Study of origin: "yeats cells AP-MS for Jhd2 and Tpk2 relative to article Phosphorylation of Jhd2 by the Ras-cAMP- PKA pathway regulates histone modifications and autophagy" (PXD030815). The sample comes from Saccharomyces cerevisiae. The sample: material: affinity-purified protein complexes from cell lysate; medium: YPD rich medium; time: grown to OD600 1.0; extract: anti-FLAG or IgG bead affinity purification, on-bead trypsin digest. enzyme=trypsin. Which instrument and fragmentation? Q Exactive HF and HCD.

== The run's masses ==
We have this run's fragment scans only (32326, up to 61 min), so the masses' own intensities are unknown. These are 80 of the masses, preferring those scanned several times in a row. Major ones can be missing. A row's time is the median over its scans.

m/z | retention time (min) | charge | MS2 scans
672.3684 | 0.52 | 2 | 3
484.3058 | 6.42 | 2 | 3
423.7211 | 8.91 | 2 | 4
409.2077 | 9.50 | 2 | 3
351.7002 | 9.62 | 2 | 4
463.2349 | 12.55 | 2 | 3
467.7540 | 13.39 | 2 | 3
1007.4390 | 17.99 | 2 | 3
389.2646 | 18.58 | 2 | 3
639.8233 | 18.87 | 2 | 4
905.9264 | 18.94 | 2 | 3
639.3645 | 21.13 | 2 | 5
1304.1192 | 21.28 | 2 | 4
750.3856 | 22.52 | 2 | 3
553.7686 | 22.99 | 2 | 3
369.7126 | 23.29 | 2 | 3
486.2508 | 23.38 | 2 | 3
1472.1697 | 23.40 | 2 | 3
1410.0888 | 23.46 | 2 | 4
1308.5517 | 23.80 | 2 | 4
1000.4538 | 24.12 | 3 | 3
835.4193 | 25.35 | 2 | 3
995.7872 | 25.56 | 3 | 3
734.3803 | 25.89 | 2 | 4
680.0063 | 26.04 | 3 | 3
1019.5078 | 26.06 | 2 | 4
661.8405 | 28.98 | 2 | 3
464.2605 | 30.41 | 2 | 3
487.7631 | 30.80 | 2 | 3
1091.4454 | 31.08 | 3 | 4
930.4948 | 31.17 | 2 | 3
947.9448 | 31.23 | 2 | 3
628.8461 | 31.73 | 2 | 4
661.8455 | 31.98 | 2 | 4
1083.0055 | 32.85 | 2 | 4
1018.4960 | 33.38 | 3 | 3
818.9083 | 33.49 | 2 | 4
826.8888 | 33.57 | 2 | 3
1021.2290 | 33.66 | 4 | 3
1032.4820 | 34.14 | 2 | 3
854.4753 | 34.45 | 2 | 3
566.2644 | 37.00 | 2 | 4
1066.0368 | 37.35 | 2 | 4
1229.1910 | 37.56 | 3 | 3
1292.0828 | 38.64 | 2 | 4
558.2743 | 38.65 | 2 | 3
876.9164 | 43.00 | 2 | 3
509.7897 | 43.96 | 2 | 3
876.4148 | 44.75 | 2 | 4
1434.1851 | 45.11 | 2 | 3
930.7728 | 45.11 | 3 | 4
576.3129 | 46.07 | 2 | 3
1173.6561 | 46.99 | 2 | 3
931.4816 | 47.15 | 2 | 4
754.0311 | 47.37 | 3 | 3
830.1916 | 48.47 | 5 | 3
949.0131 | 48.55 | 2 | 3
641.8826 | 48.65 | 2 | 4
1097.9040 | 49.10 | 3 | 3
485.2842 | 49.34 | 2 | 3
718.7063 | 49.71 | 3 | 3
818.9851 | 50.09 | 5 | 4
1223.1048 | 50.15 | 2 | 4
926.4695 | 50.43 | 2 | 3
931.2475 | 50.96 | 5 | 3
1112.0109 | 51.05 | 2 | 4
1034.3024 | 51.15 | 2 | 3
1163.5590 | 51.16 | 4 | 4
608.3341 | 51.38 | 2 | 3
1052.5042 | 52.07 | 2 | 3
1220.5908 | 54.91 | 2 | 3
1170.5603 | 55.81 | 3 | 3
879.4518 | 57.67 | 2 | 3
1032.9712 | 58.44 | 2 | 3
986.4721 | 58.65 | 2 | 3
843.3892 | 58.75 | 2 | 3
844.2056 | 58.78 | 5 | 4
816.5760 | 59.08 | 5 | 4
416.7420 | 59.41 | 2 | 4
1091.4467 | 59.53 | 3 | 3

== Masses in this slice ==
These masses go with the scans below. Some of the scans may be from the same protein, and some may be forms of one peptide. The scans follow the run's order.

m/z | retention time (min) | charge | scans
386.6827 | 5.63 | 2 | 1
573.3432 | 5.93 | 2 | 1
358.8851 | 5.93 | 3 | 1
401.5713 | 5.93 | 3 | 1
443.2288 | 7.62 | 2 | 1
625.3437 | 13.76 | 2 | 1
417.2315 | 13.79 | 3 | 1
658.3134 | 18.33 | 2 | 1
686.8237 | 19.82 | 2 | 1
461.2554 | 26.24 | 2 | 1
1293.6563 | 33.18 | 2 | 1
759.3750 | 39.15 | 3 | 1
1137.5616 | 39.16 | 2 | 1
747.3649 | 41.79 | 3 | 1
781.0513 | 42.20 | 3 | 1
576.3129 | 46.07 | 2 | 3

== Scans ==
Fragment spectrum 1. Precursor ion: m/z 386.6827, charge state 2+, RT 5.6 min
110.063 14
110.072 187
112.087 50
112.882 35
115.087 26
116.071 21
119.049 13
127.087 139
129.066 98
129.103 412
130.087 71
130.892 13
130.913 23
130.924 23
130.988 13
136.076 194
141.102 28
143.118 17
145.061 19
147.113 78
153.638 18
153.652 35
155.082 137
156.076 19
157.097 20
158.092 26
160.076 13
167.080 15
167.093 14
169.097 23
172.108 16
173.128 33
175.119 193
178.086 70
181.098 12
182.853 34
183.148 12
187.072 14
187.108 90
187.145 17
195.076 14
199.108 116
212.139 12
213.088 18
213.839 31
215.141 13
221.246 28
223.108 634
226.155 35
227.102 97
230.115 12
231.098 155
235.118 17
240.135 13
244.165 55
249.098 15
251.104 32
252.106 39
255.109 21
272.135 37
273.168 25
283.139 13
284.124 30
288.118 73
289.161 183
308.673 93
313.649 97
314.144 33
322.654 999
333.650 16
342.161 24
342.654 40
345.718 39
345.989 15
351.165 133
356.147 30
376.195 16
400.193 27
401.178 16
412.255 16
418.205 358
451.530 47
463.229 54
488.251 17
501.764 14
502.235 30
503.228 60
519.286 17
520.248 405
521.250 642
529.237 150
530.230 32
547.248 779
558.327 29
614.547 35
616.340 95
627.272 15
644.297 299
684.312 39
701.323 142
Matched peaks: y1 +R (175.119); y2 +N (289.161); y3 +E (418.205); y4 +E (547.248); y5 +P (644.297); y5²⁺ (322.654); y6 +G (701.323); y6²⁺ (351.165); b2 +AG (129.066); y1-NH3 (158.092); y2-NH3 (272.135); y3-H2O (400.193); y3-NH3 (401.178); y4-H2O (529.237); y5-NH3 (627.272); y5-H2O²⁺ (313.649); y5-NH3²⁺ (314.144); y6-H2O²⁺ (342.161); y6-NH3²⁺ (342.654); GP-CO internal (127.087); GP internal (155.082); PE-CO internal (199.108); PE internal (227.102); GPE internal (284.124); PEE internal (356.147); Imm-R-NH3 (112.087)
Matches:
#1 AGPEENR (99%)
Source protein: Acetyl-CoA hydrolase (ACH1, P32316)

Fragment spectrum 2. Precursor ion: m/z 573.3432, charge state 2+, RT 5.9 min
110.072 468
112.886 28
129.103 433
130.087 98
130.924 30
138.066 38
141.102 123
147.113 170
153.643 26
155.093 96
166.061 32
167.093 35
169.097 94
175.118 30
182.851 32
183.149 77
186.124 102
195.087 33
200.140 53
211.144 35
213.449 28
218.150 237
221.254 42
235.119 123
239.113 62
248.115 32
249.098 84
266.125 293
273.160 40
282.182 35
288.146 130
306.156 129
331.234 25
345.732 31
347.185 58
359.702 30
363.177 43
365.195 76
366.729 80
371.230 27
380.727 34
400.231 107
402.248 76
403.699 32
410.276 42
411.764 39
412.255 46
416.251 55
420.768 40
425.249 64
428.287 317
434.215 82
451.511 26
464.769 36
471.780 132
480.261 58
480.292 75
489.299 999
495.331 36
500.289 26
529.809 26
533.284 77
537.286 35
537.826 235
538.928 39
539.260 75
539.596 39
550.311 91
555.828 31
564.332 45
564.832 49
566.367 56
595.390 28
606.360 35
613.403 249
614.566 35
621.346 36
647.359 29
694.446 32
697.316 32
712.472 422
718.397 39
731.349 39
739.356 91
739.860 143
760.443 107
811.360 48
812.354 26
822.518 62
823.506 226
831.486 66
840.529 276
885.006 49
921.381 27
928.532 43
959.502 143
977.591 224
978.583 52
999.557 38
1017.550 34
Matched peaks: y1 +K (147.113); y2 +A (218.150); y3 +I (331.234); y4 +P (428.287); y6 +GK (613.403); y7 +V (712.472); y8 +Q (840.529); y8²⁺ (420.768); y9 +H (977.591); y9²⁺ (489.299); y10²⁺ +P (537.826); b2 +AP (169.097); b3 +H (306.156); b4 +Q (434.215); b5 +V (533.284); b7 +GK (718.397); b7²⁺ (359.702); b9 +PI (928.532); b9²⁺ (464.769); b10²⁺ +A (500.289); y1-H2O (129.103); y1-NH3 (130.087); y2-H2O (200.140); y4-H2O (410.276); y8-NH3 (823.506); y8-NH3²⁺ (412.255); b3-H2O (288.146); a2 (141.102); prec-H2O²⁺ (564.332); prec-NH3²⁺ (564.832); PI-CO internal (183.149); GK internal (186.124); PI internal (211.144); PH internal (235.119); HQ internal (266.125); PIA internal (282.182); PHQ internal (363.177); HQV internal (365.195); PHQVGK internal (647.359); Imm-H (110.072)
Matches:
#1 APHQVGKPIAK (99%)
Source protein: Acetyl-CoA hydrolase (ACH1, P32316)

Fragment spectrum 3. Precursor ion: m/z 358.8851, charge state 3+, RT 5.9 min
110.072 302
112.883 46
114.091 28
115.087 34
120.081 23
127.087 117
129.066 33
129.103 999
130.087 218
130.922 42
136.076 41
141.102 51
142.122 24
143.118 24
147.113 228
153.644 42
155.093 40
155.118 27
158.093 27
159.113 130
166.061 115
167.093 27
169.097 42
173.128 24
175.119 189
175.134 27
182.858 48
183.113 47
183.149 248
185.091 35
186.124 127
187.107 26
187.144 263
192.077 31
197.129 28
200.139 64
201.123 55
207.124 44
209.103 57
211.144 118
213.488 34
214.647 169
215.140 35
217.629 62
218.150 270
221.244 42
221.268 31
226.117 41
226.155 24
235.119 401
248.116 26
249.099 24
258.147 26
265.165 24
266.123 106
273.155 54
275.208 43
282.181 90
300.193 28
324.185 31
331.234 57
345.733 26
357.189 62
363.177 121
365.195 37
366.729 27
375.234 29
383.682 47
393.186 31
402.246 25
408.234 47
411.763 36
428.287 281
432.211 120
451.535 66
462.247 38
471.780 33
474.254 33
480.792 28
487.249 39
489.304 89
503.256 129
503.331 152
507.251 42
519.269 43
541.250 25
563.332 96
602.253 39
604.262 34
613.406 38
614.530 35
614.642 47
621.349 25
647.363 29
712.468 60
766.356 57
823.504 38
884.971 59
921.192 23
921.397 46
Relative to scan 2, this peptide measures about 71.04 Da lighter. Shared peaks include that scan's y1, y2, y3, y4, y6, y7 and y9²⁺. Moved by the same mass, divided by the ion's charge: scan 2's b3 to 235.119 (b2 here), b4 to 363.177 (b3 here), b5 to 462.247 (b4 here), b7 to 647.363 (b6 here), b7²⁺ to 324.185 (b6²⁺ here).
Matched peaks: y1 +K (147.113); y2 +A (218.150); y3 +I (331.234); y4 +P (428.287); y4²⁺ (214.647); y6 +GK (613.406); y7 +V (712.468); y9²⁺ +HQ (489.304); b2 +PH (235.119); b3 +Q (363.177); b4 +V (462.247); b5 +G (519.269); b6 +K (647.363); b6²⁺ (324.185); y1-H2O (129.103); y1-NH3 (130.087); y2-H2O (200.139); y2-NH3 (201.123); y8-NH3 (823.504); a2 (207.124); PIA internal (282.181); HQV internal (365.195); Imm-H (110.072)
Matches:
#1 PHQVGKPIAK (99%)
Source protein: Acetyl-CoA hydrolase (ACH1, P32316)

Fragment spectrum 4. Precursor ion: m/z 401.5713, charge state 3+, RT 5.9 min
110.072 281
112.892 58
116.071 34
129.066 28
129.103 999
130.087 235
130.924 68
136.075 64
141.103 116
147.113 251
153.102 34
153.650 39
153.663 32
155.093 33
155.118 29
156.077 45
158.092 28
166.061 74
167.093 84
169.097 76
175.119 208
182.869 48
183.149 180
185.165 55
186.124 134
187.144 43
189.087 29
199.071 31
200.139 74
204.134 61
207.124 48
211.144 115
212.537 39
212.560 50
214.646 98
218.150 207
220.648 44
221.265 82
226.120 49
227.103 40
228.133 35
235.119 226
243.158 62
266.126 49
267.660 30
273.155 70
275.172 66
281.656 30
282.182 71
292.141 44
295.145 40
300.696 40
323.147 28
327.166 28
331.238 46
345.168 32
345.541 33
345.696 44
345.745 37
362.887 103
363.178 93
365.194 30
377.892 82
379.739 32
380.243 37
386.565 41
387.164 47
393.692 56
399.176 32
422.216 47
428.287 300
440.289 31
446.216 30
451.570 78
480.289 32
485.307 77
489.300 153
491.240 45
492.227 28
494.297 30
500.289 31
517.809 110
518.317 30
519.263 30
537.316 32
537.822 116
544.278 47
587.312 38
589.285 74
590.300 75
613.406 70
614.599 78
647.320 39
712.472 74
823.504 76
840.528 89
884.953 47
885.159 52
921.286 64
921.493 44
Against scan 2, this peptide measures about 57.02 Da heavier. Recurring here: that scan's y2, y3, y4, y6, y7, y8, y9²⁺ and y10²⁺. Shifted by that mass: that scan's b2 to 226.120, b3 to 363.178, b4 to 491.240, b5 to 590.300.
Matched peaks: y1 +K (147.113); y2 +A (218.150); y3 +I (331.238); y4 +P (428.287); y4²⁺ (214.646); y6 +GK (613.406); y7 +V (712.472); y8 +Q (840.528); y9²⁺ +H (489.300); y10²⁺ +P (537.822); b1 +[Carbamidomethyl]-A (129.066); b2 +P (226.120); b3 +H (363.178); b4 +Q (491.240); b5 +V (590.300); b6 +G (647.320); y1-H2O (129.103); y1-NH3 (130.087); y2-H2O (200.139); y8-NH3 (823.504); b3-H2O (345.168); PIA internal (282.182); HQV internal (365.194); HQVG internal (422.216); Imm-H (110.072)
Matches:
#1 [Carbamidomethyl]-APHQVGKPIAK (80%)
#2 APH[Carbamidomethyl]QVGKPIAK (5%)
Same sequence; the site is what is uncertain.
Source protein: Acetyl-CoA hydrolase (ACH1, P32316)

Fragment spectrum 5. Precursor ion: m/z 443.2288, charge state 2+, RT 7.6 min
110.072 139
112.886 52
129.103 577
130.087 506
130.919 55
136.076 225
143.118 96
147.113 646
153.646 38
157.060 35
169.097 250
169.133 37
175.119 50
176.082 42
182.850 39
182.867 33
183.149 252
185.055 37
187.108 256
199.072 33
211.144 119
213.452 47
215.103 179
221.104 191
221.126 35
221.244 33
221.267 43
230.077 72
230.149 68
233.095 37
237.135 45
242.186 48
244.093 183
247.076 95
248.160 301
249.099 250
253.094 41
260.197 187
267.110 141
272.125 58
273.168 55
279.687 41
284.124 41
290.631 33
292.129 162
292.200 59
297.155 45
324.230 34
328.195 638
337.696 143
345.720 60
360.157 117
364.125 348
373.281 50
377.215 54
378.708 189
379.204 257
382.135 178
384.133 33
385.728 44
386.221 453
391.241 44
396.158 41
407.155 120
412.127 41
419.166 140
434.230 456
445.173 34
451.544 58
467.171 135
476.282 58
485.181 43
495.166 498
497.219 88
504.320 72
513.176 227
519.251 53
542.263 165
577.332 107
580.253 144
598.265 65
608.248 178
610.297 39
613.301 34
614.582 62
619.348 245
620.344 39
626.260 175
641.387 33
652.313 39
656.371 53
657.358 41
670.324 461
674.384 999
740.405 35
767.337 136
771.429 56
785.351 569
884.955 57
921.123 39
Matched peaks: y1 +K (147.113); y2 +I (260.197); y3 +I (373.281); y4 +M (504.320); y5 +D (619.348); y6²⁺ +H (378.708); b2 +EH (267.110); b3 +D (382.135); b4 +M (513.176); b5 +I (626.260); y1-H2O (129.103); y1-NH3 (130.087); y2-H2O (242.186); b2-H2O (249.099); b3-H2O (364.125); b4-H2O (495.166); b5-H2O (608.248); a4 (485.181); a5 (598.265); DMI internal (360.157); HDM internal (384.133); HDMI internal (497.219); Imm-H (110.072)
Matches:
#1 EHDMIIK (99%)
Source protein: Acetyl-CoA hydrolase (ACH1, P32316)

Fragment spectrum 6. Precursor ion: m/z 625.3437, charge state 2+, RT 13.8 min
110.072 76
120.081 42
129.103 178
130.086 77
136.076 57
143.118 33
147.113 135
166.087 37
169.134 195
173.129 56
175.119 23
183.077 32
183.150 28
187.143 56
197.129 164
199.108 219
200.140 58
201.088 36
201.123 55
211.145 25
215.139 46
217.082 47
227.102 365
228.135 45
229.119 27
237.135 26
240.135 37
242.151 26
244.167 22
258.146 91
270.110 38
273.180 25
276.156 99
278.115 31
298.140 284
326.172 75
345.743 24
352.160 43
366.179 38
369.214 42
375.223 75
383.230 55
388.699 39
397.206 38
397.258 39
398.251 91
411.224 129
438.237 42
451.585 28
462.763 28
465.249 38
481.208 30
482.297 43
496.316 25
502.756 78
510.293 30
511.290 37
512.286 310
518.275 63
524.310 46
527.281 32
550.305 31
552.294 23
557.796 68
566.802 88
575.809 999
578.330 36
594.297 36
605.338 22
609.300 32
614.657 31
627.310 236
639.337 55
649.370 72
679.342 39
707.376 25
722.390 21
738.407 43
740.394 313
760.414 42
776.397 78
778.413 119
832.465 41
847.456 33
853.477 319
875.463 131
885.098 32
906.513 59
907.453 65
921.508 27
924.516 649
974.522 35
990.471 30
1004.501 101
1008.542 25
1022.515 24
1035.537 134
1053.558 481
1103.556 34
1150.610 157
Matched peaks: y1 +K (147.113); y2 +E (276.156); y3 +V (375.223); y4 +H (512.286); y5 +D (627.310); y6 +I (740.394); y7 +L (853.477); y8 +A (924.516); y8²⁺ (462.763); y9 +E (1053.558); y9²⁺ (527.281); y10 +P (1150.610); y10²⁺ (575.809); b2 +VP (197.129); b3 +E (326.172); b4 +A (397.206); b5 +L (510.293); b7 +ID (738.407); b8 +H (875.463); b8²⁺ (438.237); b10²⁺ +VE (552.294); y1-H2O (129.103); y1-NH3 (130.086); y2-H2O (258.146); y5-H2O (609.300); y6-H2O (722.390); y8-H2O (906.513); y9-H2O²⁺ (518.275); y10-H2O²⁺ (566.802); a2 (169.134); a4 (369.214); a5 (482.297); EA-H2O internal (183.077); PE-CO internal (199.108); EA internal (201.088); ID-CO internal (201.123); PE internal (227.102); ID internal (229.119); HV internal (237.135); PEA internal (298.140); DHV internal (352.160); IDH internal (366.179); PEAL internal (411.224); IDHV internal (465.249); DHVE internal (481.208); PEALI internal (524.310); PEALID internal (639.337); Imm-H (110.072)
Matches:
#1 VPEALIDHVEK (99%)
Source protein: Acetyl-CoA hydrolase (ACH1, P32316)

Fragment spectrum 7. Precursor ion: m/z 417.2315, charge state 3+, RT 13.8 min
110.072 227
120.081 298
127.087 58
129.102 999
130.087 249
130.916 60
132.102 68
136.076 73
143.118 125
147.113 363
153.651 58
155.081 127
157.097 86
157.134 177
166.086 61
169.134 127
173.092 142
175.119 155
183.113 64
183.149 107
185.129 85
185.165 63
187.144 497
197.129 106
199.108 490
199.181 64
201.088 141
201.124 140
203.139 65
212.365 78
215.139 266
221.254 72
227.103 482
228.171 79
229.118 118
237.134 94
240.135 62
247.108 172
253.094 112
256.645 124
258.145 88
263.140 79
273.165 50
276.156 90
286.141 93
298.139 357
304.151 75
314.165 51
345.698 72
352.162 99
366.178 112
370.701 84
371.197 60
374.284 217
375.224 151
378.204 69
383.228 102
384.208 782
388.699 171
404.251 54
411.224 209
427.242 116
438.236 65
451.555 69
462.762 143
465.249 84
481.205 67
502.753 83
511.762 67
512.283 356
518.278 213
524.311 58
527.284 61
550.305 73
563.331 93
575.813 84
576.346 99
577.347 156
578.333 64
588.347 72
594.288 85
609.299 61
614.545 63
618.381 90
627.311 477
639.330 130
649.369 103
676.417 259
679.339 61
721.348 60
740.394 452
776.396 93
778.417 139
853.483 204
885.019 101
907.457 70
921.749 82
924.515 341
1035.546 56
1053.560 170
Same neutral mass as scan 6, at another charge and at about the same time. The peaks in common include scan 6's y5, y6, y7, y8, y8²⁺, y9, y9²⁺ and y10²⁺.
Matched peaks: y1 +K (147.113); y2 +E (276.156); y3 +V (375.224); y4 +H (512.283); y4²⁺ (256.645); y5 +D (627.311); y6 +I (740.394); y6²⁺ (370.701); y7 +L (853.483); y7²⁺ (427.242); y8 +A (924.515); y8²⁺ (462.762); y9 +E (1053.560); y9²⁺ (527.284); y10²⁺ +P (575.813); y10³⁺ (384.208); b2 +VP (197.129); b8²⁺ (438.236); y1-H2O (129.102); y1-NH3 (130.087); y2-H2O (258.145); y5-H2O (609.299); y9-H2O (1035.546); y9-H2O²⁺ (518.278); a2 (169.134); prec-H2O³⁺ (411.224); PEA internal (298.139); DHV internal (352.162); IDH internal (366.178); IDHV internal (465.249); DHVE internal (481.205); PEALI internal (524.311); Imm-H (110.072)
Matches:
#1 VPEALIDHVEK (99%)
Source protein: Acetyl-CoA hydrolase (ACH1, P32316)

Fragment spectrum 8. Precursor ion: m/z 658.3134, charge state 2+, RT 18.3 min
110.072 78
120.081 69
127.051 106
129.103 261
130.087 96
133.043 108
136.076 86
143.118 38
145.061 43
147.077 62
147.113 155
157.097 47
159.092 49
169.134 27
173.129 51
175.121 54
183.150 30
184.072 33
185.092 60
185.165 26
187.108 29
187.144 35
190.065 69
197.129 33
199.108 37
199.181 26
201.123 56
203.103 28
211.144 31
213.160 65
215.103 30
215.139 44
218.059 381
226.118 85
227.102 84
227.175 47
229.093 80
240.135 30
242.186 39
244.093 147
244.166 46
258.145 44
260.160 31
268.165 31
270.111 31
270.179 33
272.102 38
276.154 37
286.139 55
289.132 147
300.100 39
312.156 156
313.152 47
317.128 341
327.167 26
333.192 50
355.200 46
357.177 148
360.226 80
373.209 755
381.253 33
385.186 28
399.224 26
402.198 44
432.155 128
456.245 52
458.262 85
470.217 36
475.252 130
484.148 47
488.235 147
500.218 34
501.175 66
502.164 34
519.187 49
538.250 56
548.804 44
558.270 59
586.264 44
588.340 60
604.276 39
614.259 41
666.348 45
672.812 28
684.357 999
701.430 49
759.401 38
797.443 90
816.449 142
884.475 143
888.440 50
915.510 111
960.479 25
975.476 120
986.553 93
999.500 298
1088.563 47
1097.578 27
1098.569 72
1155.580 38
Matched peaks: y1 +K (147.113); y2 +E (276.154); y3 +P (373.209); y4 +D (488.235); y6 +PV (684.357); y7 +I (797.443); y7²⁺ (399.224); y8 +S (884.475); y9 +D (999.500); y10 +V (1098.569); y11 +G (1155.580); b2 +C[Carbamidomethyl]G (218.059); b3 +V (317.128); b4 +D (432.155); b5 +S (519.187); y1-H2O (129.103); y1-NH3 (130.087); y2-H2O (258.145); y3-H2O (355.200); y6-H2O (666.348); b5-H2O (501.175); b6-H2O (614.259); a1 (133.043); a2 (190.065); a3 (289.132); GV internal (157.097); PV-CO internal (169.134); SI-CO internal (173.129); IP-CO internal (183.150); VD-CO internal (187.108); PV internal (197.129); PE-CO internal (199.108); SI internal (201.123); IP internal (211.144); VD internal (215.103); PE internal (227.102); PVD internal (312.156); PVDPE internal (538.250)
Matches:
#1 C[Carbamidomethyl]GVDSIPVDPEK (99%)
Source protein: Acetyl-CoA hydrolase (ACH1, P32316)

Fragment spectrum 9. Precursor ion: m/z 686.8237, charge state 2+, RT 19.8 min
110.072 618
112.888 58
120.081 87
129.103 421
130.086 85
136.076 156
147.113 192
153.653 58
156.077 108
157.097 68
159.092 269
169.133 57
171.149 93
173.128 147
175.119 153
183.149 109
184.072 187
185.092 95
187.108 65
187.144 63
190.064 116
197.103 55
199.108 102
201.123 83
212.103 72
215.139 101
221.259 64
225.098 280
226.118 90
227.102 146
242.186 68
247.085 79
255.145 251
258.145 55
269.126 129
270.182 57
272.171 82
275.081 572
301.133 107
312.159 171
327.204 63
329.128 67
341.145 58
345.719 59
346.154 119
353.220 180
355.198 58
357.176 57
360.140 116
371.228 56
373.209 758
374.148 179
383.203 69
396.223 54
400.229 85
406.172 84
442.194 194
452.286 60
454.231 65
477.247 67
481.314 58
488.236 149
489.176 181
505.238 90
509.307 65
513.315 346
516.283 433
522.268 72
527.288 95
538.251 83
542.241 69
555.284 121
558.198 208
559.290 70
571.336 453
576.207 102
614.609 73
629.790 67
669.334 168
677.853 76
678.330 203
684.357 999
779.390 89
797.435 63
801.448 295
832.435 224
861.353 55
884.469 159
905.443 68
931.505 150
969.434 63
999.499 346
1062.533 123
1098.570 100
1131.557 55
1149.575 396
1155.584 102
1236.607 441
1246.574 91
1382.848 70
Compared with scan 8, the neutral mass is about 57.02 Da heavier. Shared peaks include that scan's y3, y4, y6, y7, y8, y9, y10 and y11. Moved by the same mass: scan 8's b2 to 275.081, b3 to 374.148, b4 to 489.176, b5 to 576.207.
Matched peaks: y1 +K (147.113); y3 +PE (373.209); y4 +D (488.236); y6 +PV (684.357); y7 +I (797.435); y8 +S (884.469); y9 +D (999.499); y10 +V (1098.570); y11 +G (1155.584); b2 +[Carbamidomethyl]-C[Carbamidomethyl]G (275.081); b3 +V (374.148); b4 +D (489.176); b5 +S (576.207); y1-H2O (129.103); y1-NH3 (130.086); y2-H2O (258.145); y3-H2O (355.198); b5-H2O (558.198); a1 (190.064); a2 (247.085); a3 (346.154); PVDPE internal (538.251)
Matches:
#1 [Carbamidomethyl]-C[Carbamidomethyl]GVDSIPVDPEK (90%)
Source protein: Acetyl-CoA hydrolase (ACH1, P32316)

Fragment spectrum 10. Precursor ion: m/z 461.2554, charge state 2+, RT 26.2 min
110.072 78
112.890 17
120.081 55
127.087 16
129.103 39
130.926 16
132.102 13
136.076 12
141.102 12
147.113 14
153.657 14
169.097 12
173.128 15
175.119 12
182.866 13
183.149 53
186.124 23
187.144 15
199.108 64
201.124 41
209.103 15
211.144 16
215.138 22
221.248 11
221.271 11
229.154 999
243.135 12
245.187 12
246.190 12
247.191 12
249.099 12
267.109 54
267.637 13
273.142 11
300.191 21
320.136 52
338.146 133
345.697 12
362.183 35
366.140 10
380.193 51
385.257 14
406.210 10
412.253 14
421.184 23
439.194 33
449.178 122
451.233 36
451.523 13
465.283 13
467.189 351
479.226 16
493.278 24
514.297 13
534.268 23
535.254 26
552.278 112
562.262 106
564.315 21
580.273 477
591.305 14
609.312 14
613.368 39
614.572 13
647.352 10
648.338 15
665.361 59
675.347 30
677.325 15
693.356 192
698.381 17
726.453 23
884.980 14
Matched peaks: y1 +L (132.102); y2 +P (229.154); b3 +EAH (338.146); b4 +E (467.189); b5 +L (580.273); b6 +I (693.356); y2-H2O (211.144); b3-H2O (320.136); b4-H2O (449.178); b5-H2O (562.262); b6-H2O (675.347); a4 (439.194); a5 (552.278); a6 (665.361); AH internal (209.103); EL-CO internal (215.138); EL internal (243.135); HE-H2O internal (249.099); HE internal (267.109); HEL-H2O internal (362.183); HEL internal (380.193); AHEL internal (451.233); HELI internal (493.278); Imm-H (110.072)
Matches:
#1 EAHELIPL (95%)
#2 EHAELIPL (5%)
The peaks leave doubt about the order of one residue pair.
Source protein: Acetyl-CoA hydrolase (ACH1, P32316)

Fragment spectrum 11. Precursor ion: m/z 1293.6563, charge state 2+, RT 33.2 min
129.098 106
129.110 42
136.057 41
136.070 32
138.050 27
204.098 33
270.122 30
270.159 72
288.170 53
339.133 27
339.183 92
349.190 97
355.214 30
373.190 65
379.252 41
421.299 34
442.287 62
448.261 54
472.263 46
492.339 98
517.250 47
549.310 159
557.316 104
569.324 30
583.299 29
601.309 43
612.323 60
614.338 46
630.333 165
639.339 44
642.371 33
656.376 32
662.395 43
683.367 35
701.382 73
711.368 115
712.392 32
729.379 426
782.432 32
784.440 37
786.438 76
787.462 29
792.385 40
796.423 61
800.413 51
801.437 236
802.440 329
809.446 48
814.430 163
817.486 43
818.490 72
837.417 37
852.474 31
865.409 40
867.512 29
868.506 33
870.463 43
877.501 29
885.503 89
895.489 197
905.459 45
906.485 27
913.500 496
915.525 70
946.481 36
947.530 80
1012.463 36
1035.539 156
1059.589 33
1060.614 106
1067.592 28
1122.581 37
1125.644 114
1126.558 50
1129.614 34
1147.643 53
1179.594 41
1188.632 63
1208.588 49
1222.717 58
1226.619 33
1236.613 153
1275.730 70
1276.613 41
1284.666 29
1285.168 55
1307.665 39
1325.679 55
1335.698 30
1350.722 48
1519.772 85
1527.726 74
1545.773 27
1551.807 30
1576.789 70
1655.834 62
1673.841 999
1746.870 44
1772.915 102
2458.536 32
Matched peaks: y7 (809.446); y9 +PE (1035.539); y10 +S (1122.581); y11 +G (1179.594); y12 +G (1236.613); y13 +V (1335.698); y15 +PS (1519.772); y16 +G (1576.789); y17 +P (1673.841); y17²⁺ (837.417); y18 +V (1772.915); b8 (814.430); b9 +V (913.500); b14 (1350.722); b17 +GGS (1551.807); y17-H2O (1655.834); b8-H2O (796.423); b9-H2O (895.489); a8 (786.438); a9 (885.503); prec-H2O²⁺ (1284.666); prec-NH3²⁺ (1285.168)
Matches:
#1 AIKEDGSIVPGPSVGGSPEFITVSDK (90%)
Source protein: Acetyl-CoA hydrolase (ACH1, P32316)

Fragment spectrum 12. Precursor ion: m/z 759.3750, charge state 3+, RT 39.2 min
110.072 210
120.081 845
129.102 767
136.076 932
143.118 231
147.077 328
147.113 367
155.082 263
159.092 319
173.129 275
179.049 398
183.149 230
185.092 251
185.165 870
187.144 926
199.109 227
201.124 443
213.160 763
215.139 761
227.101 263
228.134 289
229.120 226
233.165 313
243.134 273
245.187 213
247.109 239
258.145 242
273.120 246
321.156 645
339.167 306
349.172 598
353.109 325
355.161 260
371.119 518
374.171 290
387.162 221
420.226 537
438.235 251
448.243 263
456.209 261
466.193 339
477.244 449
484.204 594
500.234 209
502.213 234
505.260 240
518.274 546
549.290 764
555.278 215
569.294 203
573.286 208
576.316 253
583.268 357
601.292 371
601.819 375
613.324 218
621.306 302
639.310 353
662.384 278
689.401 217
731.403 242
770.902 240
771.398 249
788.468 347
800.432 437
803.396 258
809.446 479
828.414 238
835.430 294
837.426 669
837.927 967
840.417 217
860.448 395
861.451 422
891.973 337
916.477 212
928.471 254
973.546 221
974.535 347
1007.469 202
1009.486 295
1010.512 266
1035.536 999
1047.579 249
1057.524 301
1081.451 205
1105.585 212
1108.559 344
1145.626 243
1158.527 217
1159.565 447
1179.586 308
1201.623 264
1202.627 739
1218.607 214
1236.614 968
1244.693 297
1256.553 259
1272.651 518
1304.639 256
Matched peaks: y1 +K (147.113); y3 +SD (349.172); y4 +V (448.243); y5 +T (549.290); y6 +I (662.384); y7 +F (809.446); y9 +PE (1035.536); y9²⁺ (518.274); y11 +GS (1179.586); y12 +G (1236.614); y17²⁺ (837.426); b5 (502.213); b6 +V (601.292); y1-H2O (129.102); y12-H2O (1218.607); y17-H2O²⁺ (828.414); b4-H2O (371.119); b5-H2O (484.204); b6-H2O (583.268); a6 (573.286); GSI internal (258.145); PGPS internal (339.167); PEF internal (374.171); PGPSV internal (438.235); Imm-F (120.081); y17²⁺ M+1 (837.927)
Matches:
#1 EDGSIVPGPSVGGSPEFITVSDK at M+2 (99%)
Source protein: Acetyl-CoA hydrolase (ACH1, P32316)

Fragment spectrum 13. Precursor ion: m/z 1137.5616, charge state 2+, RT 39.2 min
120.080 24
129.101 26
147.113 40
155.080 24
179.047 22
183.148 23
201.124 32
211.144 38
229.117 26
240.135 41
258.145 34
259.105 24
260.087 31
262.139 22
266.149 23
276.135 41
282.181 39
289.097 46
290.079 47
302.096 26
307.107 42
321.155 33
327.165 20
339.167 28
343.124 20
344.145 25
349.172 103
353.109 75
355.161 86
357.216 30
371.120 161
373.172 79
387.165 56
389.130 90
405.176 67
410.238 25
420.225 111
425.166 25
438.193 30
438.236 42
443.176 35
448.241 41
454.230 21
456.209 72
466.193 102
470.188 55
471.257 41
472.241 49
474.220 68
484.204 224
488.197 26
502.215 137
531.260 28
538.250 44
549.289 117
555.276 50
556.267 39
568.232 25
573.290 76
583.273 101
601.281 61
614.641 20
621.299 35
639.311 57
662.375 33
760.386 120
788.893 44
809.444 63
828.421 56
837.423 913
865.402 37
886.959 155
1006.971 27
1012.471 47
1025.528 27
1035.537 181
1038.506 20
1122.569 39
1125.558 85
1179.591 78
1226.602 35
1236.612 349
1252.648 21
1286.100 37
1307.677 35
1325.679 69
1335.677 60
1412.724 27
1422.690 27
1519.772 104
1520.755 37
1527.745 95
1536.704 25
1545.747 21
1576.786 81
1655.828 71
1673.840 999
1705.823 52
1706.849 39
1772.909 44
Compared with scan 11, the neutral mass is about 312.19 Da lighter. Shared peaks include that scan's y11, y12, y13, y15, y16, y17, y17²⁺ and y18.
Matched peaks: y1 +K (147.113); y2 +D (262.139); y3 +S (349.172); y4 +V (448.241); y5 +T (549.289); y6 +I (662.375); y7 +F (809.444); y9 +PE (1035.537); y10 +S (1122.569); y11 +G (1179.591); y12 +G (1236.612); y13 +V (1335.677); y15 +PS (1519.772); y15²⁺ (760.386); y16 +G (1576.786); y16²⁺ (788.893); y17 +P (1673.840); y17²⁺ (837.423); y18 +V (1772.909); y18²⁺ (886.959); b3 +EDG (302.096); b4 +S (389.130); b5 +I (502.215); b6 +V (601.281); b11 (1038.506); y1-H2O (129.101); y17-H2O (1655.828); y17-H2O²⁺ (828.421); b4-H2O (371.120); b5-H2O (484.204); b6-H2O (583.273); a5 (474.220); a6 (573.290); PG internal (155.080); SI internal (201.124); GSI-H2O internal (240.135); GSI internal (258.145); DGS internal (260.087); PGPS internal (339.167); GSIV internal (357.216); DGSI internal (373.172); PGPSV internal (438.236); Imm-F (120.080)
Matches:
#1 EDGSIVPGPSVGGSPEFITVSDK (99%)
Source protein: Acetyl-CoA hydrolase (ACH1, P32316)

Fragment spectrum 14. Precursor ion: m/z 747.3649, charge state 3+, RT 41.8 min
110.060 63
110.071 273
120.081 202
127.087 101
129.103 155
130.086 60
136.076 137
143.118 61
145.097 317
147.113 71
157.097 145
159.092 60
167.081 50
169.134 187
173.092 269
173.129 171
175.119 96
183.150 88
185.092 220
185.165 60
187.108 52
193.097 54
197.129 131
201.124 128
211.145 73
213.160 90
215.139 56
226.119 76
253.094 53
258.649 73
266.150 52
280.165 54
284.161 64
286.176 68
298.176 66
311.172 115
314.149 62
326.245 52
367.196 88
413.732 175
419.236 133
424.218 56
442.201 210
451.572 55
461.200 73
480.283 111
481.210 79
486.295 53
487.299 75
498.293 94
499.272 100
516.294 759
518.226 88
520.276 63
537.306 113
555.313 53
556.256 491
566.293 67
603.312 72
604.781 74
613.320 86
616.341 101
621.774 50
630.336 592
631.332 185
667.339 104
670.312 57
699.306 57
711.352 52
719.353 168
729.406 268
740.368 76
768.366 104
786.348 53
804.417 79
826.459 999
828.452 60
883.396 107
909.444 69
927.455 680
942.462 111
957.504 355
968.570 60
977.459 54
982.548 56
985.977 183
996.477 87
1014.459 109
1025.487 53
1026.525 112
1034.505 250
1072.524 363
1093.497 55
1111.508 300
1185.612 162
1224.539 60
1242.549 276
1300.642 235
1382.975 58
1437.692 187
Matched peaks: y1 +R (175.119); y4 +PPF (516.294); y4²⁺ (258.649); y5 +N (630.336); y6 +V (729.406); y7 +P (826.459); y7²⁺ (413.732); y8 +M (957.504); y9 +D (1072.524); y10 +I (1185.612); y11 +D (1300.642); y12 +H (1437.692); y12²⁺ (719.353); y16²⁺ (942.462); y17²⁺ +S (985.977); y18²⁺ +P (1034.505); b2 +AT (173.092); y4-NH3 (499.272); y17-NH3²⁺ (977.459); a2 (145.097); PS-CO internal (157.097); PS-H2O internal (167.081); PV-CO internal (169.134); PS internal (185.092); PV internal (197.129); HD internal (253.094); PVN internal (311.172); PSFEG internal (518.226); Imm-H (110.071); Imm-F (120.081)
Matches:
#1 ATPSFEGIHDIDMPVNPPFR (99%)
Source protein: Acetyl-CoA hydrolase (ACH1, P32316)

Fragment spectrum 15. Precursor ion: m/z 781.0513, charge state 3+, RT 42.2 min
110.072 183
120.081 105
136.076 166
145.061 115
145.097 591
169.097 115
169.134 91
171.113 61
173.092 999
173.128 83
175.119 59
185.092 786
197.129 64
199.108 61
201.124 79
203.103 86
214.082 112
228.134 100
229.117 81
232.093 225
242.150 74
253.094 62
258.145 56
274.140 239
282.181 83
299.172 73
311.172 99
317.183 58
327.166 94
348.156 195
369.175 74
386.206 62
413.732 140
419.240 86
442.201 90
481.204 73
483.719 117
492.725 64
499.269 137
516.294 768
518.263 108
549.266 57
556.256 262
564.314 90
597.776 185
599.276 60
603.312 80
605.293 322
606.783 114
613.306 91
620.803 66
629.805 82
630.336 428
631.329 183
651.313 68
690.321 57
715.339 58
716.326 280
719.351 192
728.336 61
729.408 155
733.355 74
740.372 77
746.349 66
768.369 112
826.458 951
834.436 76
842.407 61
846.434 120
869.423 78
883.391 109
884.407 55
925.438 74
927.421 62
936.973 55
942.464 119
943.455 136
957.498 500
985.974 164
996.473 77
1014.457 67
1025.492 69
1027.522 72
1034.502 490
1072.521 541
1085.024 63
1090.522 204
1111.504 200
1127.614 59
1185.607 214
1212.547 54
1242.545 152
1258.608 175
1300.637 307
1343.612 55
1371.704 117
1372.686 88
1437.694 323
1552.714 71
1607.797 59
Relative to scan 14, the neutral mass is about 101.06 Da heavier. Recurring here: that scan's y9, y10, y11, y12, y12²⁺, y16²⁺, y17²⁺ and y18²⁺.
Matched peaks: y1 +R (175.119); y3 +PF (419.240); y4 +P (516.294); y5 +N (630.336); y6 +V (729.408); y7 +P (826.458); y7²⁺ (413.732); y8 +M (957.498); y9 +D (1072.521); y10 +I (1185.607); y11 +D (1300.637); y12 +H (1437.694); y12²⁺ (719.351); y14 +GI (1607.797); y16²⁺ +FE (942.464); y17²⁺ +S (985.974); y18²⁺ +P (1034.502); y19²⁺ +T (1085.024); b2 +TA (173.092); b3 +T (274.140); b6 +PSF (605.293); y4-NH3 (499.269); y5-NH3 (613.306); y18-H2O²⁺ (1025.492); b7-H2O (716.326); a2 (145.097); PV-CO internal (169.134); GI internal (171.113); PS internal (185.092); PV internal (197.129); TP internal (199.108); DI-CO internal (201.124); DI internal (229.117); HD internal (253.094); PVN internal (311.172); HDID internal (481.204); Imm-H (110.072); Imm-F (120.081)
Matches:
#1 TATPSFEGIHDIDMPVNPPFR (99%)
Source protein: Acetyl-CoA hydrolase (ACH1, P32316)

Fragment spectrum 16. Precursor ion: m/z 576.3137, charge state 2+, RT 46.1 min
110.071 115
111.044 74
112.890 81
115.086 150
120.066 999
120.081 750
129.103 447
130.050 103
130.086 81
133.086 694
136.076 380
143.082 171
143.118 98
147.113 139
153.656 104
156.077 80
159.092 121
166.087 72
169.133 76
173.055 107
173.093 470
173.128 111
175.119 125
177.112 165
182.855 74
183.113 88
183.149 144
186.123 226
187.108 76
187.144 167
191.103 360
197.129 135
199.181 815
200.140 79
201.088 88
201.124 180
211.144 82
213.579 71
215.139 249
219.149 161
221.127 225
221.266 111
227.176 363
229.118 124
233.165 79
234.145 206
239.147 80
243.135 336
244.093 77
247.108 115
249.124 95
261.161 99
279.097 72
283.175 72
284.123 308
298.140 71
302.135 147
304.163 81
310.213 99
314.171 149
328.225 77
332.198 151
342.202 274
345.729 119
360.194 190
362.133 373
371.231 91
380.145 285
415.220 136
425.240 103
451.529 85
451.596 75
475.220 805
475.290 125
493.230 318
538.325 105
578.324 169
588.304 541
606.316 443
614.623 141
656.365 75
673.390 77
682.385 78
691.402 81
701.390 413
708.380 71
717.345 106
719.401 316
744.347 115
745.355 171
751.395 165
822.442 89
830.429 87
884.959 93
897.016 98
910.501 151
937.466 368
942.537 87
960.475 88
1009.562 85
Matched peaks: y1 +T (120.066); y2 +A (191.103); b2 +IL (227.176); b3 +D (342.202); b5 +YT (606.316); b6 +I (719.401); y2-H2O (173.093); y3-H2O (302.135); y4-H2O (415.220); b5-H2O (588.304); b6-H2O (701.390); a2 (199.181); a6 (691.402); TII-H2O internal (310.213); IEA internal (314.171); TII internal (328.225); DYT-H2O internal (362.133); DYT internal (380.145); LDYT internal (493.230); Imm-Y (136.076)
Matches:
#1 ILDYTIIEAT (99%)
Source protein: Acetyl-CoA hydrolase (ACH1, P32316)

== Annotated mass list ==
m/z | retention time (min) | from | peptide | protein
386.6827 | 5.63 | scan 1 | AGPEENR | ACH1
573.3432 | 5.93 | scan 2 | APHQVGKPIAK | ACH1
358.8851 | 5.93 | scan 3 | PHQVGKPIAK | ACH1
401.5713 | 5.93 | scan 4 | [Carbamidomethyl]-APHQVGKPIAK (site uncertain) | ACH1
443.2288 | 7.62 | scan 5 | EHDMIIK | ACH1
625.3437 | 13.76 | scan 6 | VPEALIDHVEK | ACH1
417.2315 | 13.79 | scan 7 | VPEALIDHVEK | ACH1
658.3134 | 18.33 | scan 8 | C[Carbamidomethyl]GVDSIPVDPEK | ACH1
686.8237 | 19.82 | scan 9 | [Carbamidomethyl]-C[Carbamidomethyl]GVDSIPVDPEK | ACH1
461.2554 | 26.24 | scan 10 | EAHELIPL | ACH1
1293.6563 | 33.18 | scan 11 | AIKEDGSIVPGPSVGGSPEFITVSDK | ACH1
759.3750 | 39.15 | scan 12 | EDGSIVPGPSVGGSPEFITVSDK at M+2 | ACH1
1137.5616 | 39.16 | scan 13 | EDGSIVPGPSVGGSPEFITVSDK | ACH1
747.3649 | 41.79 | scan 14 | ATPSFEGIHDIDMPVNPPFR | ACH1
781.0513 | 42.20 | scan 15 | TATPSFEGIHDIDMPVNPPFR | ACH1
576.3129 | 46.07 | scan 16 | ILDYTIIEAT | ACH1

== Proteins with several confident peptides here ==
- Scans 1, 2, 3, 4, 5, 6, 7, 8, 9, 10, 11, 12, 13, 14, 15 and 16: 12 peptides of Acetyl-CoA hydrolase (ACH1, P32316). These scans cover residues 22-29, 50-60, 77-83, 86-92, 94-104, 139-174, 181-201 and 213-224 of its 526 residues.